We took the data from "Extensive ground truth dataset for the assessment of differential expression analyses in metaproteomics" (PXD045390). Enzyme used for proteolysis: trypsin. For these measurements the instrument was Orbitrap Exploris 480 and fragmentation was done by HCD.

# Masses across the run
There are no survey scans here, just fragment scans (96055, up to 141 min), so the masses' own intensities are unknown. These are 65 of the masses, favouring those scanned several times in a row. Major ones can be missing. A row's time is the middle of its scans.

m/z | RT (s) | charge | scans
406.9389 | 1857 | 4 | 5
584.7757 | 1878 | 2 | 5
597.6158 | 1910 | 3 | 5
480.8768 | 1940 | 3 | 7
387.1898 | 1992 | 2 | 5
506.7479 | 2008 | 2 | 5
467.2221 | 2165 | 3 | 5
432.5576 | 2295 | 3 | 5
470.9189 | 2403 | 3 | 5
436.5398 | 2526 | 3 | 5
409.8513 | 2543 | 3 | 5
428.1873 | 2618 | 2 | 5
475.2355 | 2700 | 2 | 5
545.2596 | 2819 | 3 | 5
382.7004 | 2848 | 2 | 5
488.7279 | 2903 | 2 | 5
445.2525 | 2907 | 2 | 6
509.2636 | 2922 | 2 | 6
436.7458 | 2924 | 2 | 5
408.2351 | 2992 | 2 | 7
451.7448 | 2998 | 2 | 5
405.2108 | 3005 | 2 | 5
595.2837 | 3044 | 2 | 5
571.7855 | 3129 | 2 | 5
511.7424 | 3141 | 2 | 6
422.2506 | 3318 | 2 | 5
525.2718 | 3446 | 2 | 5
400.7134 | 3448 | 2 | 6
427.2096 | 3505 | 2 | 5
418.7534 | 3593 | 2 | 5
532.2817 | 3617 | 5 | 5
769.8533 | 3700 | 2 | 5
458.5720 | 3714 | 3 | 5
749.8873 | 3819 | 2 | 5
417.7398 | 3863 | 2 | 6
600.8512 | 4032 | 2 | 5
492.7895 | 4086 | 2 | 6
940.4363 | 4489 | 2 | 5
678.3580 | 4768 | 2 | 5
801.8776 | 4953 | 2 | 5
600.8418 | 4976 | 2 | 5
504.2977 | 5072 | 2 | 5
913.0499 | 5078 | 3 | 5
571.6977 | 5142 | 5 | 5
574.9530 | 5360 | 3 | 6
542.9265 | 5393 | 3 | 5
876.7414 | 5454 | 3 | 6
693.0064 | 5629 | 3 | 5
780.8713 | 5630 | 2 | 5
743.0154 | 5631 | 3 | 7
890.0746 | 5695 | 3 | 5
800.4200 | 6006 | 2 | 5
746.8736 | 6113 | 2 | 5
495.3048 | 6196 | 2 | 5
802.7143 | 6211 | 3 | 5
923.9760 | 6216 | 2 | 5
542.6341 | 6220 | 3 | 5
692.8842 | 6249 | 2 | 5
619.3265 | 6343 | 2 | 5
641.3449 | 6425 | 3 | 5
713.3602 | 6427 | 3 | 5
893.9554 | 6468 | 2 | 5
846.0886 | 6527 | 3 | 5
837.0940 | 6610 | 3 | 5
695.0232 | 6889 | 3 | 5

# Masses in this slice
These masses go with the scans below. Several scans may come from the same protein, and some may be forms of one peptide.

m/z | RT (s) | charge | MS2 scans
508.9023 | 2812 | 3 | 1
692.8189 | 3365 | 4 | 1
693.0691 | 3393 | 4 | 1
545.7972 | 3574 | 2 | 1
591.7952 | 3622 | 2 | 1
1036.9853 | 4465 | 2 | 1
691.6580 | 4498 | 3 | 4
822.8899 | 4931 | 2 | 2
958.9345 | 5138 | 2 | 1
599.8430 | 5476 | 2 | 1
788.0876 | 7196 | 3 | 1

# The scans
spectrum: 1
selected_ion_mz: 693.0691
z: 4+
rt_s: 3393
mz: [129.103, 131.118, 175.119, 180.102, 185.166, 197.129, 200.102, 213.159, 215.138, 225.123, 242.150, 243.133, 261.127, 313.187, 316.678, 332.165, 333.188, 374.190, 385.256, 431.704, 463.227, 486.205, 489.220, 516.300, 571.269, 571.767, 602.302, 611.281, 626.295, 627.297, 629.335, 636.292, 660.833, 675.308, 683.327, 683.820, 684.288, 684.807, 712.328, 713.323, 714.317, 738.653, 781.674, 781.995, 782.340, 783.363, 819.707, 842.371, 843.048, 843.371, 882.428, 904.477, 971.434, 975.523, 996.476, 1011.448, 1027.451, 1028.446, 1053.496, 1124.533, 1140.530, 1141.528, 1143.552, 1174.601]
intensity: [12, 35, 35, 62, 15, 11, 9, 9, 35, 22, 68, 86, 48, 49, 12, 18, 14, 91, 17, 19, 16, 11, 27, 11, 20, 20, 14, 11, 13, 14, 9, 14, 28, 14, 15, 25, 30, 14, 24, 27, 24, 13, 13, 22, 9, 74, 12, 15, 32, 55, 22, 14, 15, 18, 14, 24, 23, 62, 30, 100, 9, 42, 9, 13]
Suggested sequence: LQAIEHDFEEPRNPDDDDRATER selected as M+1
Match confidence: probable
Not ruled out: none found
Protein: TraR/DksA family transcriptional regulator (E0H31_08175, A0A8G2J0E0, Rhizobium leguminosarum)
Peak assignments: y1 at 175.119 | b2-NH3 at 225.123 | b2 at 242.150 | b3 at 313.187 | y5^2 at 316.678 | y6^2 at 374.190 | y7^2 at 431.704 | y8^2 at 489.220 | b16^3 at 636.292 | y18^3 at 738.653 | y19^3 at 781.674 | y21^3 at 843.048 | y14^2 at 843.371 | b17^2 at 1011.448

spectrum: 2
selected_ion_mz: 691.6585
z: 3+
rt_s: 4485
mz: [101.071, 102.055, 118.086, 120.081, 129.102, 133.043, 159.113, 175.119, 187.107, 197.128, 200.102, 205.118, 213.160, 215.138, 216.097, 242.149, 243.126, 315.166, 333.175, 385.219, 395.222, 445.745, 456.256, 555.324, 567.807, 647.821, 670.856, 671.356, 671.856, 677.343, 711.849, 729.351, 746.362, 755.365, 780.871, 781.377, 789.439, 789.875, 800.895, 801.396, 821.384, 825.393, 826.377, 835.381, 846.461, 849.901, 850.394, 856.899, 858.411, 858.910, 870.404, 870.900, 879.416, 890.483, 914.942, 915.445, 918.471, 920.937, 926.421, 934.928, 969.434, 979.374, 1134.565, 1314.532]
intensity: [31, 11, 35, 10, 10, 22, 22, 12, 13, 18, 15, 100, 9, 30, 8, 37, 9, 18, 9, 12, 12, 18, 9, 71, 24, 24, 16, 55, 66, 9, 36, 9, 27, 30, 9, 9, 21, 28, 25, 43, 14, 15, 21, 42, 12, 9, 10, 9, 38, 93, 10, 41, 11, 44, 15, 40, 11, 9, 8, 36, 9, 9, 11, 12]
Suggested sequence: RLDAVPHTPFC(cam)QSC(cam)AQSV
Match confidence: secure
Not ruled out: none found
Protein: TraR/DksA family transcriptional regulator (E0H31_08175, A0A8G2J0E0, Rhizobium leguminosarum)
Peak assignments: imm. Q at 101.071 | y1 at 118.086 | imm. F at 120.081 | imm. C(cam) at 133.043 | y2-H2O at 187.107 | internal VP at 197.128 | internal AQ at 200.102 | y2 at 205.118 | internal QS at 216.097 | y3-H2O at 315.166 | y3 at 333.175 | b3 at 385.219 | b7^2 at 395.222 | b8^2 at 445.745 | b4 at 456.256 | b5 at 555.324 | b10^2 at 567.807 | b11^2 at 647.821 | b12^2 at 711.849 | b13-H2O^2 at 746.362 | b13^2 at 755.365 | b7 at 789.439 | b14-H2O^2 at 826.377 | b14^2 at 835.381 | b15^2 at 870.900 | b8 at 890.483 | b16-NH3^2 at 926.421 | b16^2 at 934.928 | b17-H2O^2 at 969.434

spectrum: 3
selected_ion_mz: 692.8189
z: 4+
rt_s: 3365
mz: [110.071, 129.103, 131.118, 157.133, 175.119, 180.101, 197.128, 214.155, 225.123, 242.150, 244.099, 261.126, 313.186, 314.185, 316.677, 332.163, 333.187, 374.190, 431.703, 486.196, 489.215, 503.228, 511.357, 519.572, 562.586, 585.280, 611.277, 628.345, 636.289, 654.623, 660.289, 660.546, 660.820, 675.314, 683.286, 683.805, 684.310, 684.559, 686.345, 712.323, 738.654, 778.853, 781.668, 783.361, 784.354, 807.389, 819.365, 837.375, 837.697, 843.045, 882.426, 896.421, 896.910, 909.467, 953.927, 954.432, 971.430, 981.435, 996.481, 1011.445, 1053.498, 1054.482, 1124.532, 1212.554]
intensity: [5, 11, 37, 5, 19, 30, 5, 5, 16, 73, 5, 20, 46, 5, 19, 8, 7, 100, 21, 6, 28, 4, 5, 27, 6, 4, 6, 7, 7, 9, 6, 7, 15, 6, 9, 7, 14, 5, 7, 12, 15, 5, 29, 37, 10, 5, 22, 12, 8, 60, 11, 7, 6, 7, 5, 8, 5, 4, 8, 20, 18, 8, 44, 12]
Suggested sequence: LQAIEHDFEEPRNPDDDDRATER
Match confidence: secure
Not ruled out: none found
Protein: TraR/DksA family transcriptional regulator (E0H31_08175, A0A8G2J0E0, Rhizobium leguminosarum)
Peak assignments: imm. H at 110.071 | y1 at 175.119 | a2 at 214.155 | b2-NH3 at 225.123 | b2 at 242.150 | b3 at 313.186 | y5^2 at 316.677 | y6^2 at 374.190 | y7^2 at 431.703 | y8^2 at 489.215 | y13^3 at 519.572 | y14^3 at 562.586 | b16^3 at 636.289 | y16^3 at 654.623 | y18^3 at 738.654 | y13^2 at 778.853 | y19^3 at 781.668 | b7 at 807.389 | y20^3 at 819.365 | y21^3 at 843.045 | b15^2 at 896.421 | b16^2 at 953.927 | b16^2 13C at 954.432 | y16^2 at 981.435 | b17^2 at 1011.445 | b10 at 1212.554
Probable co-eluting peptide: IM(ox)AGNVATYDGTR, charge 2, m/z 692.83; its peaks: b2 at 261.126 | b3 at 332.163 | y3 at 333.187 | b5 at 503.228 | y5 at 611.277 | y6 at 712.323 | y7 at 783.361 | y8 at 882.426 | y10 at 1053.498 | y11 at 1124.532

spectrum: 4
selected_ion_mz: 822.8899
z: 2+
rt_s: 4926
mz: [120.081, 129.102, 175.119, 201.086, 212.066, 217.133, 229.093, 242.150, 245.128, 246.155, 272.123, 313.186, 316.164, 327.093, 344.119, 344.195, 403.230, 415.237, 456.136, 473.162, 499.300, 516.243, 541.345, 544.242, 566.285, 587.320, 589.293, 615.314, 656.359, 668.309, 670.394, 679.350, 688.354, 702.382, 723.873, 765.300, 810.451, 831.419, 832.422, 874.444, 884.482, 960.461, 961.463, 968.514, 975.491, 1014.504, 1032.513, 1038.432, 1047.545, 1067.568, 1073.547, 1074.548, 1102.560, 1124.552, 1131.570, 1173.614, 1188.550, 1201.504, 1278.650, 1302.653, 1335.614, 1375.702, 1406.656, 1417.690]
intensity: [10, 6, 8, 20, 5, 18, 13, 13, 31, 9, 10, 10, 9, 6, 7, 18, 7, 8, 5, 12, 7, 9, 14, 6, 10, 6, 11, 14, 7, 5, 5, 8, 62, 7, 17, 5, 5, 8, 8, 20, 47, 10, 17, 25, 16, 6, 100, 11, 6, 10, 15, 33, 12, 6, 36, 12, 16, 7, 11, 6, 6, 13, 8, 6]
Suggested sequence: NNDEVLEELGEAGQK
Match confidence: probable
Not ruled out: none found
Protein: TraR/DksA family transcriptional regulator (E0H31_08175, A0A8G2J0E0, Rhizobium leguminosarum)
Peak assignments: y1-H2O at 129.102 | b2-NH3 at 212.066 | b2 at 229.093 | b3-NH3 at 327.093 | b3 at 344.119 | y4 at 403.230 | b4-NH3 at 456.136 | b4 at 473.162 | y6 at 589.293 | y7 at 702.382 | y8 at 831.419 | y8 13C at 832.422 | y9 at 960.461 | y10 at 1073.547

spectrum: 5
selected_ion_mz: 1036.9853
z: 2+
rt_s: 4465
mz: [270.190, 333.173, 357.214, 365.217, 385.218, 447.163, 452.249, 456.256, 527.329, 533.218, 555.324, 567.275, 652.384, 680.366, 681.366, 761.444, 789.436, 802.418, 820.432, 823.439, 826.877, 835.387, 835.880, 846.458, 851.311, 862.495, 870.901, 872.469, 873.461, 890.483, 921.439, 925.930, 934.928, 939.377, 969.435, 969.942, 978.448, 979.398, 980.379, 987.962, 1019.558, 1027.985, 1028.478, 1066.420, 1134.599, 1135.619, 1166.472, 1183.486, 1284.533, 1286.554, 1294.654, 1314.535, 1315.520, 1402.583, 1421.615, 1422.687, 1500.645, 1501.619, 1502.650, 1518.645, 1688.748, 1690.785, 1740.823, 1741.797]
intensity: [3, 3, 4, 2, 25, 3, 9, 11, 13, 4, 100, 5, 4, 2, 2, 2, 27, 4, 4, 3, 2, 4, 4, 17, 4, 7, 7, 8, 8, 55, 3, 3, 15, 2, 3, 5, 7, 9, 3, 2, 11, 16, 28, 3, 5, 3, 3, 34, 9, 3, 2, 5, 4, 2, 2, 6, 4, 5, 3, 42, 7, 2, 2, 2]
The same neutral mass as scan 2, at another charge and at about the same time. Shared peaks include scan 2's b4, b5, b7, b8, b14^2, b15^2, b16^2 and y3.
Suggested sequence: RLDAVPHTPFC(cam)QSC(cam)AQSV
Match confidence: secure
Not ruled out: none found
Protein: TraR/DksA family transcriptional regulator (E0H31_08175, A0A8G2J0E0, Rhizobium leguminosarum)
Peak assignments: b2 at 270.190 | y3 at 333.173 | b3 at 385.218 | internal QSC(cam)A at 447.163 | b4 at 456.256 | a5 at 527.329 | internal PFC(cam)Q at 533.218 | b5 at 555.324 | b6 at 652.384 | a7 at 761.444 | b7 at 789.436 | b14-NH3^2 at 826.877 | b14^2 at 835.387 | y15-H2O^2 at 835.880 | b15^2 at 870.901 | b8-H2O at 872.469 | b8-NH3 at 873.461 | b8 at 890.483 | b16-H2O^2 at 925.930 | b16^2 at 934.928 | y8 at 939.377 | b17-H2O^2 at 969.435 | b17-NH3^2 at 969.942 | b17^2 at 978.448 | parent-H2O^2 at 1027.985 | parent-NH3^2 at 1028.478 | b10 at 1134.599 | y10-NH3 at 1166.472 | y10 at 1183.486 | y11 at 1284.533 | b11 at 1294.654 | y12 at 1421.615 | b12 at 1422.687 | y13-H2O at 1500.645 | y13-NH3 at 1501.619 | y13 at 1518.645 | y15 at 1688.748

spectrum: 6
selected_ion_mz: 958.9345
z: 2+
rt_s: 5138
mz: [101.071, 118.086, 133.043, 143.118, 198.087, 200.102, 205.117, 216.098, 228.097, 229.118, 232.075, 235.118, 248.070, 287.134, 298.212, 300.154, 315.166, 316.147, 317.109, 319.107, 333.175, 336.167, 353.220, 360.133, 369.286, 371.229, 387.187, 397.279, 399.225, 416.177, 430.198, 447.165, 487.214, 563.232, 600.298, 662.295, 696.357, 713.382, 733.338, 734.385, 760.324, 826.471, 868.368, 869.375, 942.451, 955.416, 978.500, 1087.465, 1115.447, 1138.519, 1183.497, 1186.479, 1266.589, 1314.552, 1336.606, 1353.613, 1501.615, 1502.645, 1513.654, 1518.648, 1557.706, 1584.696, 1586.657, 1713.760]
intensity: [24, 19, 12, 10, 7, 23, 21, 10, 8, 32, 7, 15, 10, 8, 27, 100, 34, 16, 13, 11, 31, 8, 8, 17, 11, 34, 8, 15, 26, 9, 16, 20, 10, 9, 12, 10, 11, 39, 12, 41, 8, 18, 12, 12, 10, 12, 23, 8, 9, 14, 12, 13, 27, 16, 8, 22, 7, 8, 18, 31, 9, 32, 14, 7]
Against scan 2, this peptide measures about 156.10 Da lighter. Shared peaks include scan 2's y1, y2 and y3. Shifted by that mass: that scan's b3 to 229.118 (b2 here), b4 to 300.154 (b3 here), b5 to 399.225 (b4 here), b8 to 734.385 (b7 here).
Suggested sequence: LDAVPHTPFC(cam)QSC(cam)AQSV
Match confidence: secure
Not ruled out: none found
Protein: TraR/DksA family transcriptional regulator (E0H31_08175, A0A8G2J0E0, Rhizobium leguminosarum)
Peak assignments: imm. Q at 101.071 | y1 at 118.086 | imm. C(cam) at 133.043 | internal QS-H2O at 198.087 | internal AQ at 200.102 | y2 at 205.117 | internal QS at 216.098 | b2 at 229.118 | internal C(cam)A at 232.075 | internal PH at 235.118 | internal SC(cam) at 248.070 | internal AQS at 287.134 | b3 at 300.154 | y3-H2O at 315.166 | y3-NH3 at 316.147 | internal SC(cam)A at 319.107 | y3 at 333.175 | internal PHT at 336.167 | internal C(cam)AQ at 360.133 | a4 at 371.229 | y4-NH3 at 387.187 | b4 at 399.225 | internal QSC(cam)A at 447.165 | b7 at 734.385 | b9 at 978.500 | b10 at 1138.519 | y10 at 1183.497 | b11 at 1266.589 | b12-NH3 at 1336.606 | b12 at 1353.613 | y13-NH3 at 1501.615 | b13 at 1513.654 | y13 at 1518.648 | b14 at 1584.696

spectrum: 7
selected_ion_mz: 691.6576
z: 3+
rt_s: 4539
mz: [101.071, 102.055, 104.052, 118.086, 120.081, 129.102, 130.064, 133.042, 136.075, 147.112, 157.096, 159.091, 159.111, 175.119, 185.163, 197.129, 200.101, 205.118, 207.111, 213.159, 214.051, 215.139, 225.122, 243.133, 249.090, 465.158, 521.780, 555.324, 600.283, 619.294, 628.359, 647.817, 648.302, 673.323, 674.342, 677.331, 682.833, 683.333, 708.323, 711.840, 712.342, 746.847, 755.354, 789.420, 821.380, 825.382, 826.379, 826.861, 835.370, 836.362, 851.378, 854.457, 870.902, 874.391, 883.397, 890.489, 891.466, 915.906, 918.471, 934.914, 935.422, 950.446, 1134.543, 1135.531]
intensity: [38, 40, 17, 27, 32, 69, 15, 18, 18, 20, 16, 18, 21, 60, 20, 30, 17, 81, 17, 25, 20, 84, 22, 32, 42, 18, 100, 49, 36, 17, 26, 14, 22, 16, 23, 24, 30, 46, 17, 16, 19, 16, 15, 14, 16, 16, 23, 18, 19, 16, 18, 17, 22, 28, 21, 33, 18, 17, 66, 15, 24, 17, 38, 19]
The same precursor as scan 2. Shared peaks include that scan's b11^2, b12^2, b13^2, b14^2, b15^2, b16^2, y1 and y2.
Suggested sequence: RLDAVPHTPFC(cam)QSC(cam)AQSV
Match confidence: secure
Not ruled out: none found
Protein: TraR/DksA family transcriptional regulator (E0H31_08175, A0A8G2J0E0, Rhizobium leguminosarum)
Peak assignments: imm. Q at 101.071 | y1 at 118.086 | imm. F at 120.081 | imm. C(cam) at 133.042 | y2 at 205.118 | b5 at 555.324 | b11^2 at 647.817 | b12^2 at 711.840 | b12^2 13C at 712.342 | b13-NH3^2 at 746.847 | b13^2 at 755.354 | b14-H2O^2 at 826.379 | b14-NH3^2 at 826.861 | b14^2 at 835.370 | y15-NH3^2 at 836.362 | b15^2 at 870.902 | b8 at 890.489 | b16^2 at 934.914 | b16^2 13C at 935.422

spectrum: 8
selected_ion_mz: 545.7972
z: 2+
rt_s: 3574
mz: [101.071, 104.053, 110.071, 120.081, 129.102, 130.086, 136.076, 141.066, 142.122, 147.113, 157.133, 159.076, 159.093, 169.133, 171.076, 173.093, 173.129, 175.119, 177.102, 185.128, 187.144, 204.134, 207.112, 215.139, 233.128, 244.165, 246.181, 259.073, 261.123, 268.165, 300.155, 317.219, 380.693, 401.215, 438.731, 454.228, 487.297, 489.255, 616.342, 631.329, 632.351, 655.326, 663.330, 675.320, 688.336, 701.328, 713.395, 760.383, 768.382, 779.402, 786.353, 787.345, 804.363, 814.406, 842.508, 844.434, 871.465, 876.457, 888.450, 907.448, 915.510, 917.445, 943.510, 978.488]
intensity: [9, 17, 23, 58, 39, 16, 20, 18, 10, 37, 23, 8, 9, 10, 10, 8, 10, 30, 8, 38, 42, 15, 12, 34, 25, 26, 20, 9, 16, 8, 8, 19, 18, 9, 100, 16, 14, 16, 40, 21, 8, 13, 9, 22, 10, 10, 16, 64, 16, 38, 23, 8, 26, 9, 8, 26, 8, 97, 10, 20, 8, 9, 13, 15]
Suggested sequence: LTPYEQAIR
Match confidence: secure
Not ruled out: none found
Protein: Heat shock protein 15 (hslR, Q1MAD8, Rhizobium johnstonii)
Peak assignments: imm. Q at 101.071 | imm. Y at 136.076 | y1 at 175.119 | a2 at 187.144 | b2 at 215.139 | y7^2 at 438.731 | y4 at 487.297 | y8^2 at 489.255 | y5 at 616.342 | y6 at 779.402 | y7 at 876.457

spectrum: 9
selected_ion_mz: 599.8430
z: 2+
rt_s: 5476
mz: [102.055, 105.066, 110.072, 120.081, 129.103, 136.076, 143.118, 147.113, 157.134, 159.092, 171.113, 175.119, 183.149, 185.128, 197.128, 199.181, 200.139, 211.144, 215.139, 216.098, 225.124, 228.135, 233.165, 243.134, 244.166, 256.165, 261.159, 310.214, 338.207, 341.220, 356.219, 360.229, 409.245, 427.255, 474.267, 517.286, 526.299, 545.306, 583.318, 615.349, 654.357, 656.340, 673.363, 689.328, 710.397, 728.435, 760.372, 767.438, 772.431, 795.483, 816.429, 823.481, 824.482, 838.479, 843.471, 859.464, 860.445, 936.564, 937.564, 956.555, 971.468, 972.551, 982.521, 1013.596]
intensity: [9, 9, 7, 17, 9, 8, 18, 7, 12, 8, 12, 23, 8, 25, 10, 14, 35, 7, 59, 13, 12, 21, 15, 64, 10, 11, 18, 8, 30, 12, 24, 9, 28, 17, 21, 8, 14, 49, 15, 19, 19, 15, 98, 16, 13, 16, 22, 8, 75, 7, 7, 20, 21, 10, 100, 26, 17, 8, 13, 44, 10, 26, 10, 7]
Suggested sequence: ELLAVQAALDR
Match confidence: secure
Not ruled out: none found
Protein: TraR/DksA family transcriptional regulator (E0H31_08175, A0A8G2J0E0, Rhizobium leguminosarum)
Peak assignments: a1 at 102.055 | internal AV-CO at 143.118 | internal LA-CO at 157.134 | internal AV at 171.113 | y1 at 175.119 | internal LA at 185.128 | internal VQ-CO at 200.139 | a2 at 215.139 | b2-H2O at 225.124 | internal VQ at 228.135 | b2 at 243.134 | internal AAL at 256.165 | b3-H2O at 338.207 | b3 at 356.219 | b4-H2O at 409.245 | b4 at 427.255 | y4 at 474.267 | y5 at 545.306 | y6-NH3 at 656.340 | y6 at 673.363 | y7 at 772.431 | y8 at 843.471 | y9 at 956.555
Probable co-eluting peptide: FLVAIAGPPGAGK, charge 2, m/z 599.35; its peaks: y1 at 147.113 | b2 at 261.159 | b3 at 360.229 | y6 at 526.299 | y7 at 583.318 | y8 at 654.357 | y9 at 767.438 | y10 at 838.479

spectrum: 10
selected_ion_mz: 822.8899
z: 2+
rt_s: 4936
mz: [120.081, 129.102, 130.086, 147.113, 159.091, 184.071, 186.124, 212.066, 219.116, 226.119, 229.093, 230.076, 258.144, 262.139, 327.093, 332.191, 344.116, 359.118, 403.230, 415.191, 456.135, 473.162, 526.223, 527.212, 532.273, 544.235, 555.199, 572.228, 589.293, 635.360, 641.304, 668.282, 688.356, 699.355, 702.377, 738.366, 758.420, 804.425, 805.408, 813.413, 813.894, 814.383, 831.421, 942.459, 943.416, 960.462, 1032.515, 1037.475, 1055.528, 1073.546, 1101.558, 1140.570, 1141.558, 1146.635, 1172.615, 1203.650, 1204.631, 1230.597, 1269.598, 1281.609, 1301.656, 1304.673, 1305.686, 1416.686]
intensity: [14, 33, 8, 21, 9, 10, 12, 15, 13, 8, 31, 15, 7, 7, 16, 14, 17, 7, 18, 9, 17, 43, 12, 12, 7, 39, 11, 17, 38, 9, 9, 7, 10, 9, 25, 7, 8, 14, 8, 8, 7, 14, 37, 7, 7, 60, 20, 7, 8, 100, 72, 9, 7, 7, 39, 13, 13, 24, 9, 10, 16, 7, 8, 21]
Same precursor as scan 4 and at about the same time. Recurring here: that scan's b3, b4, y4, y6, y7, y8, y9 and y10.
Suggested sequence: NNDEVLEELGEAGQK
Match confidence: secure
Not ruled out: none found
Protein: TraR/DksA family transcriptional regulator (E0H31_08175, A0A8G2J0E0, Rhizobium leguminosarum)
Peak assignments: y1-H2O at 129.102 | y1-NH3 at 130.086 | y1 at 147.113 | b2-NH3 at 212.066 | b2 at 229.093 | internal ND at 230.076 | y2-NH3 at 258.144 | b3-NH3 at 327.093 | y3 at 332.191 | b3 at 344.116 | internal NDE at 359.118 | y4 at 403.230 | b4-NH3 at 456.135 | b4 at 473.162 | y5 at 532.273 | a5 at 544.235 | b5-NH3 at 555.199 | b5 at 572.228 | y6 at 589.293 | b6-NH3 at 668.282 | y7 at 702.377 | y8-H2O at 813.413 | parent-NH3^2 at 814.383 | y8 at 831.421 | y9-H2O at 942.459 | y9 at 960.462 | y10-H2O at 1055.528 | y10 at 1073.546 | y11 at 1172.615 | y12 at 1301.656 | y13 at 1416.686

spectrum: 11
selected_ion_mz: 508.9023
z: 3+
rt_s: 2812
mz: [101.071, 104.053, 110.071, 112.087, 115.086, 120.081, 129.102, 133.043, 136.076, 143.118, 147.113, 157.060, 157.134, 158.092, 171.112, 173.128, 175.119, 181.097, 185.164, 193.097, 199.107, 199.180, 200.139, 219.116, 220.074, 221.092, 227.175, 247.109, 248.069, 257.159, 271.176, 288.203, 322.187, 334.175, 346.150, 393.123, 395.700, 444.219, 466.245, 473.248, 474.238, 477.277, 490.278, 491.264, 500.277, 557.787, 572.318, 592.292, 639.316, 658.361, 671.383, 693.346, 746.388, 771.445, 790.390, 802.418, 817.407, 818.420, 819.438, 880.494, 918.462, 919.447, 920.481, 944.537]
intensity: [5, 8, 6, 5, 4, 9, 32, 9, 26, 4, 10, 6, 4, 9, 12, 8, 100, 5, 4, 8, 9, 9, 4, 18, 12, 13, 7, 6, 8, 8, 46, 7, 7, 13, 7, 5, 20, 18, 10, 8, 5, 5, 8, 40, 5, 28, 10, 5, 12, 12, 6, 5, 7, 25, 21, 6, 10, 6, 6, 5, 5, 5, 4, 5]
Suggested sequence: C(cam)SYPSQMVKPGDR
Match confidence: secure
Not ruled out: none found
Protein: Heat shock protein 15 (hslR, Q1MAD8, Rhizobium johnstonii)
Peak assignments: imm. Q at 101.071 | imm. M at 104.053 | imm. R-NH3 at 112.087 | a1 at 133.043 | imm. Y at 136.076 | y1-NH3 at 158.092 | y1 at 175.119 | a2 at 220.074 | b2 at 248.069 | b3-H2O at 393.123 | y4 at 444.219 | y10^2 at 557.787 | y5 at 572.318 | y11^2 at 639.316 | y6 at 671.383 | y7 at 802.418

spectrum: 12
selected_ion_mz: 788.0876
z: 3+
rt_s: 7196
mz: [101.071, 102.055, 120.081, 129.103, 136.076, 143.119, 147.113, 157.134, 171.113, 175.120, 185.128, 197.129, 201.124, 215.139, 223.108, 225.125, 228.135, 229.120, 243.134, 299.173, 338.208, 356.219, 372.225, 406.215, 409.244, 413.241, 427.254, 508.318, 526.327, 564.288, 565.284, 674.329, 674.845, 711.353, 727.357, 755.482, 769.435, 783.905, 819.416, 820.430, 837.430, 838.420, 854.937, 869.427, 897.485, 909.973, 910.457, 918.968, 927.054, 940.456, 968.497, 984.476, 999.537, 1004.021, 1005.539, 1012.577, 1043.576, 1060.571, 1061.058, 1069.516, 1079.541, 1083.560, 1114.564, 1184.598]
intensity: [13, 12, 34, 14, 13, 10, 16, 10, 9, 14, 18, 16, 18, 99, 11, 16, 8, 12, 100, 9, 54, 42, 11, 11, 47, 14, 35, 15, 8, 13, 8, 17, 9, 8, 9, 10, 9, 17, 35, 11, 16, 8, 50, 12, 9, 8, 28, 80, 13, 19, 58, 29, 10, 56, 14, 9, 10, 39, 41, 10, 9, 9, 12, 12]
Compared with scan 9, this peptide measures about 1163.57 Da heavier. Recurring here: scan 9's b2, b3 and b4.
Suggested sequence: ELLAVQAALDRIEAGTFGTC(cam)VK
Match confidence: secure
Not ruled out: none found
Protein: TraR/DksA family transcriptional regulator (E0H31_08175, A0A8G2J0E0, Rhizobium leguminosarum)
Peak assignments: imm. Q at 101.071 | a1 at 102.055 | imm. F at 120.081 | y1-H2O at 129.103 | internal AV-CO at 143.119 | y1 at 147.113 | internal LA-CO at 157.134 | internal AV at 171.113 | internal LA at 185.128 | internal LD-CO at 201.124 | a2 at 215.139 | b2-H2O at 225.125 | internal VQ at 228.135 | internal LD at 229.120 | b2 at 243.134 | internal AVQ at 299.173 | b3-H2O at 338.208 | b3 at 356.219 | y3 at 406.215 | b4-H2O at 409.244 | b4 at 427.254 | b5-H2O at 508.318 | b5 at 526.327 | y5 at 564.288 | y6 at 711.353 | y13^2 at 727.357 | y14^2 at 783.905 | y15^2 at 819.416 | y16^2 at 854.937 | y8 at 869.427 | y17-H2O^2 at 909.973 | y17-NH3^2 at 910.457 | y17^2 at 918.968 | y9 at 940.456 | y18^2 at 968.497 | y19^2 at 1004.021 | y20^2 at 1060.571 | y10 at 1069.516

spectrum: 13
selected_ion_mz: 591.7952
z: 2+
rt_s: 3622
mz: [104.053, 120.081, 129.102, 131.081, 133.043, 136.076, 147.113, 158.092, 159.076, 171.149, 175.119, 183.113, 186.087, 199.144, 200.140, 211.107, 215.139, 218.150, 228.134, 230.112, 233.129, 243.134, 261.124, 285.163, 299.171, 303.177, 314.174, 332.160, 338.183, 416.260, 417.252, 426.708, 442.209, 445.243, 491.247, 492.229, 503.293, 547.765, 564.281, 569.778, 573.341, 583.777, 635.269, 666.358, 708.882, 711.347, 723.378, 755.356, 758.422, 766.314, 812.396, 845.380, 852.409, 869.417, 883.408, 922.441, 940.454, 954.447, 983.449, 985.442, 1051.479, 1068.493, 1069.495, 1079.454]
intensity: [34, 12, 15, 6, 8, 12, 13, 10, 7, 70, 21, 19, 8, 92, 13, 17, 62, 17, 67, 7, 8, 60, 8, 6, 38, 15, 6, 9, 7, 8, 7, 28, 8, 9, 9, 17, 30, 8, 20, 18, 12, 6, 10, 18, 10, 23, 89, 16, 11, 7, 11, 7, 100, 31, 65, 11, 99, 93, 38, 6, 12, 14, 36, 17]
Relative to scan 12, this peptide measures about 1179.67 Da lighter. Shared peaks include scan 12's y1, y5, y6, y8, y9 and y10.
Suggested sequence: IEAGTFGTC(cam)VK
Match confidence: secure
Not ruled out: none found
Protein: TraR/DksA family transcriptional regulator (E0H31_08175, A0A8G2J0E0, Rhizobium leguminosarum)
Peak assignments: imm. F at 120.081 | y1-H2O at 129.102 | imm. C(cam) at 133.043 | y1 at 147.113 | a2 at 215.139 | internal AGT at 230.112 | b2 at 243.134 | b3 at 314.174 | y5 at 564.281 | y6 at 711.347 | y7 at 812.396 | y8 at 869.417 | y9-H2O at 922.441 | y9 at 940.454 | y10-H2O at 1051.479 | y10 at 1069.495
Probable co-eluting peptide: LNAC(cam)GYSLGAR, charge 2, m/z 591.29; its peaks: y1 at 175.119 | b2 at 228.134 | b3 at 299.171 | y3 at 303.177 | y4 at 416.260 | y5 at 503.293 | y6 at 666.358 | y7 at 723.378 | b7 at 766.314 | y8 at 883.408 | y9 at 954.447 | y10 at 1068.493

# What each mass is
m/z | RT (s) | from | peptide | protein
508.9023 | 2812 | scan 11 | C(cam)SYPSQMVKPGDR | hslR
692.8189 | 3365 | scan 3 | LQAIEHDFEEPRNPDDDDRATER | TraR/DksA family transcriptional regulator (A0A8G2J0E0)
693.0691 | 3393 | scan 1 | LQAIEHDFEEPRNPDDDDRATER selected as M+1 | TraR/DksA family transcriptional regulator (A0A8G2J0E0)
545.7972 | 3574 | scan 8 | LTPYEQAIR | hslR
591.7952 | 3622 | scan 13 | IEAGTFGTC(cam)VK | TraR/DksA family transcriptional regulator (A0A8G2J0E0)
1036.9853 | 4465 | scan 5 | RLDAVPHTPFC(cam)QSC(cam)AQSV | TraR/DksA family transcriptional regulator (A0A8G2J0E0)
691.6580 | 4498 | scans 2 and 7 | RLDAVPHTPFC(cam)QSC(cam)AQSV | TraR/DksA family transcriptional regulator (A0A8G2J0E0)
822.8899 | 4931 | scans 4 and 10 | NNDEVLEELGEAGQK | TraR/DksA family transcriptional regulator (A0A8G2J0E0)
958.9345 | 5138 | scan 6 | LDAVPHTPFC(cam)QSC(cam)AQSV | TraR/DksA family transcriptional regulator (A0A8G2J0E0)
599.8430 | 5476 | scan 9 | ELLAVQAALDR | TraR/DksA family transcriptional regulator (A0A8G2J0E0)
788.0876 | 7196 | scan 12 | ELLAVQAALDRIEAGTFGTC(cam)VK | TraR/DksA family transcriptional regulator (A0A8G2J0E0)

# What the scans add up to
- Scans 1, 2, 3, 4, 5, 6, 7, 9, 10, 12 and 13: 7 peptides of TraR/DksA family transcriptional regulator (E0H31_08175, A0A8G2J0E0, Rhizobium leguminosarum). These scans cover residues 31-90 and 99-116 of its 116 residues.
- Scans 8 and 11: 2 peptides of Heat shock protein 15 (hslR, Q1MAD8, Rhizobium johnstonii). These scans cover residues 47-59 and 103-111 of its 134 residues.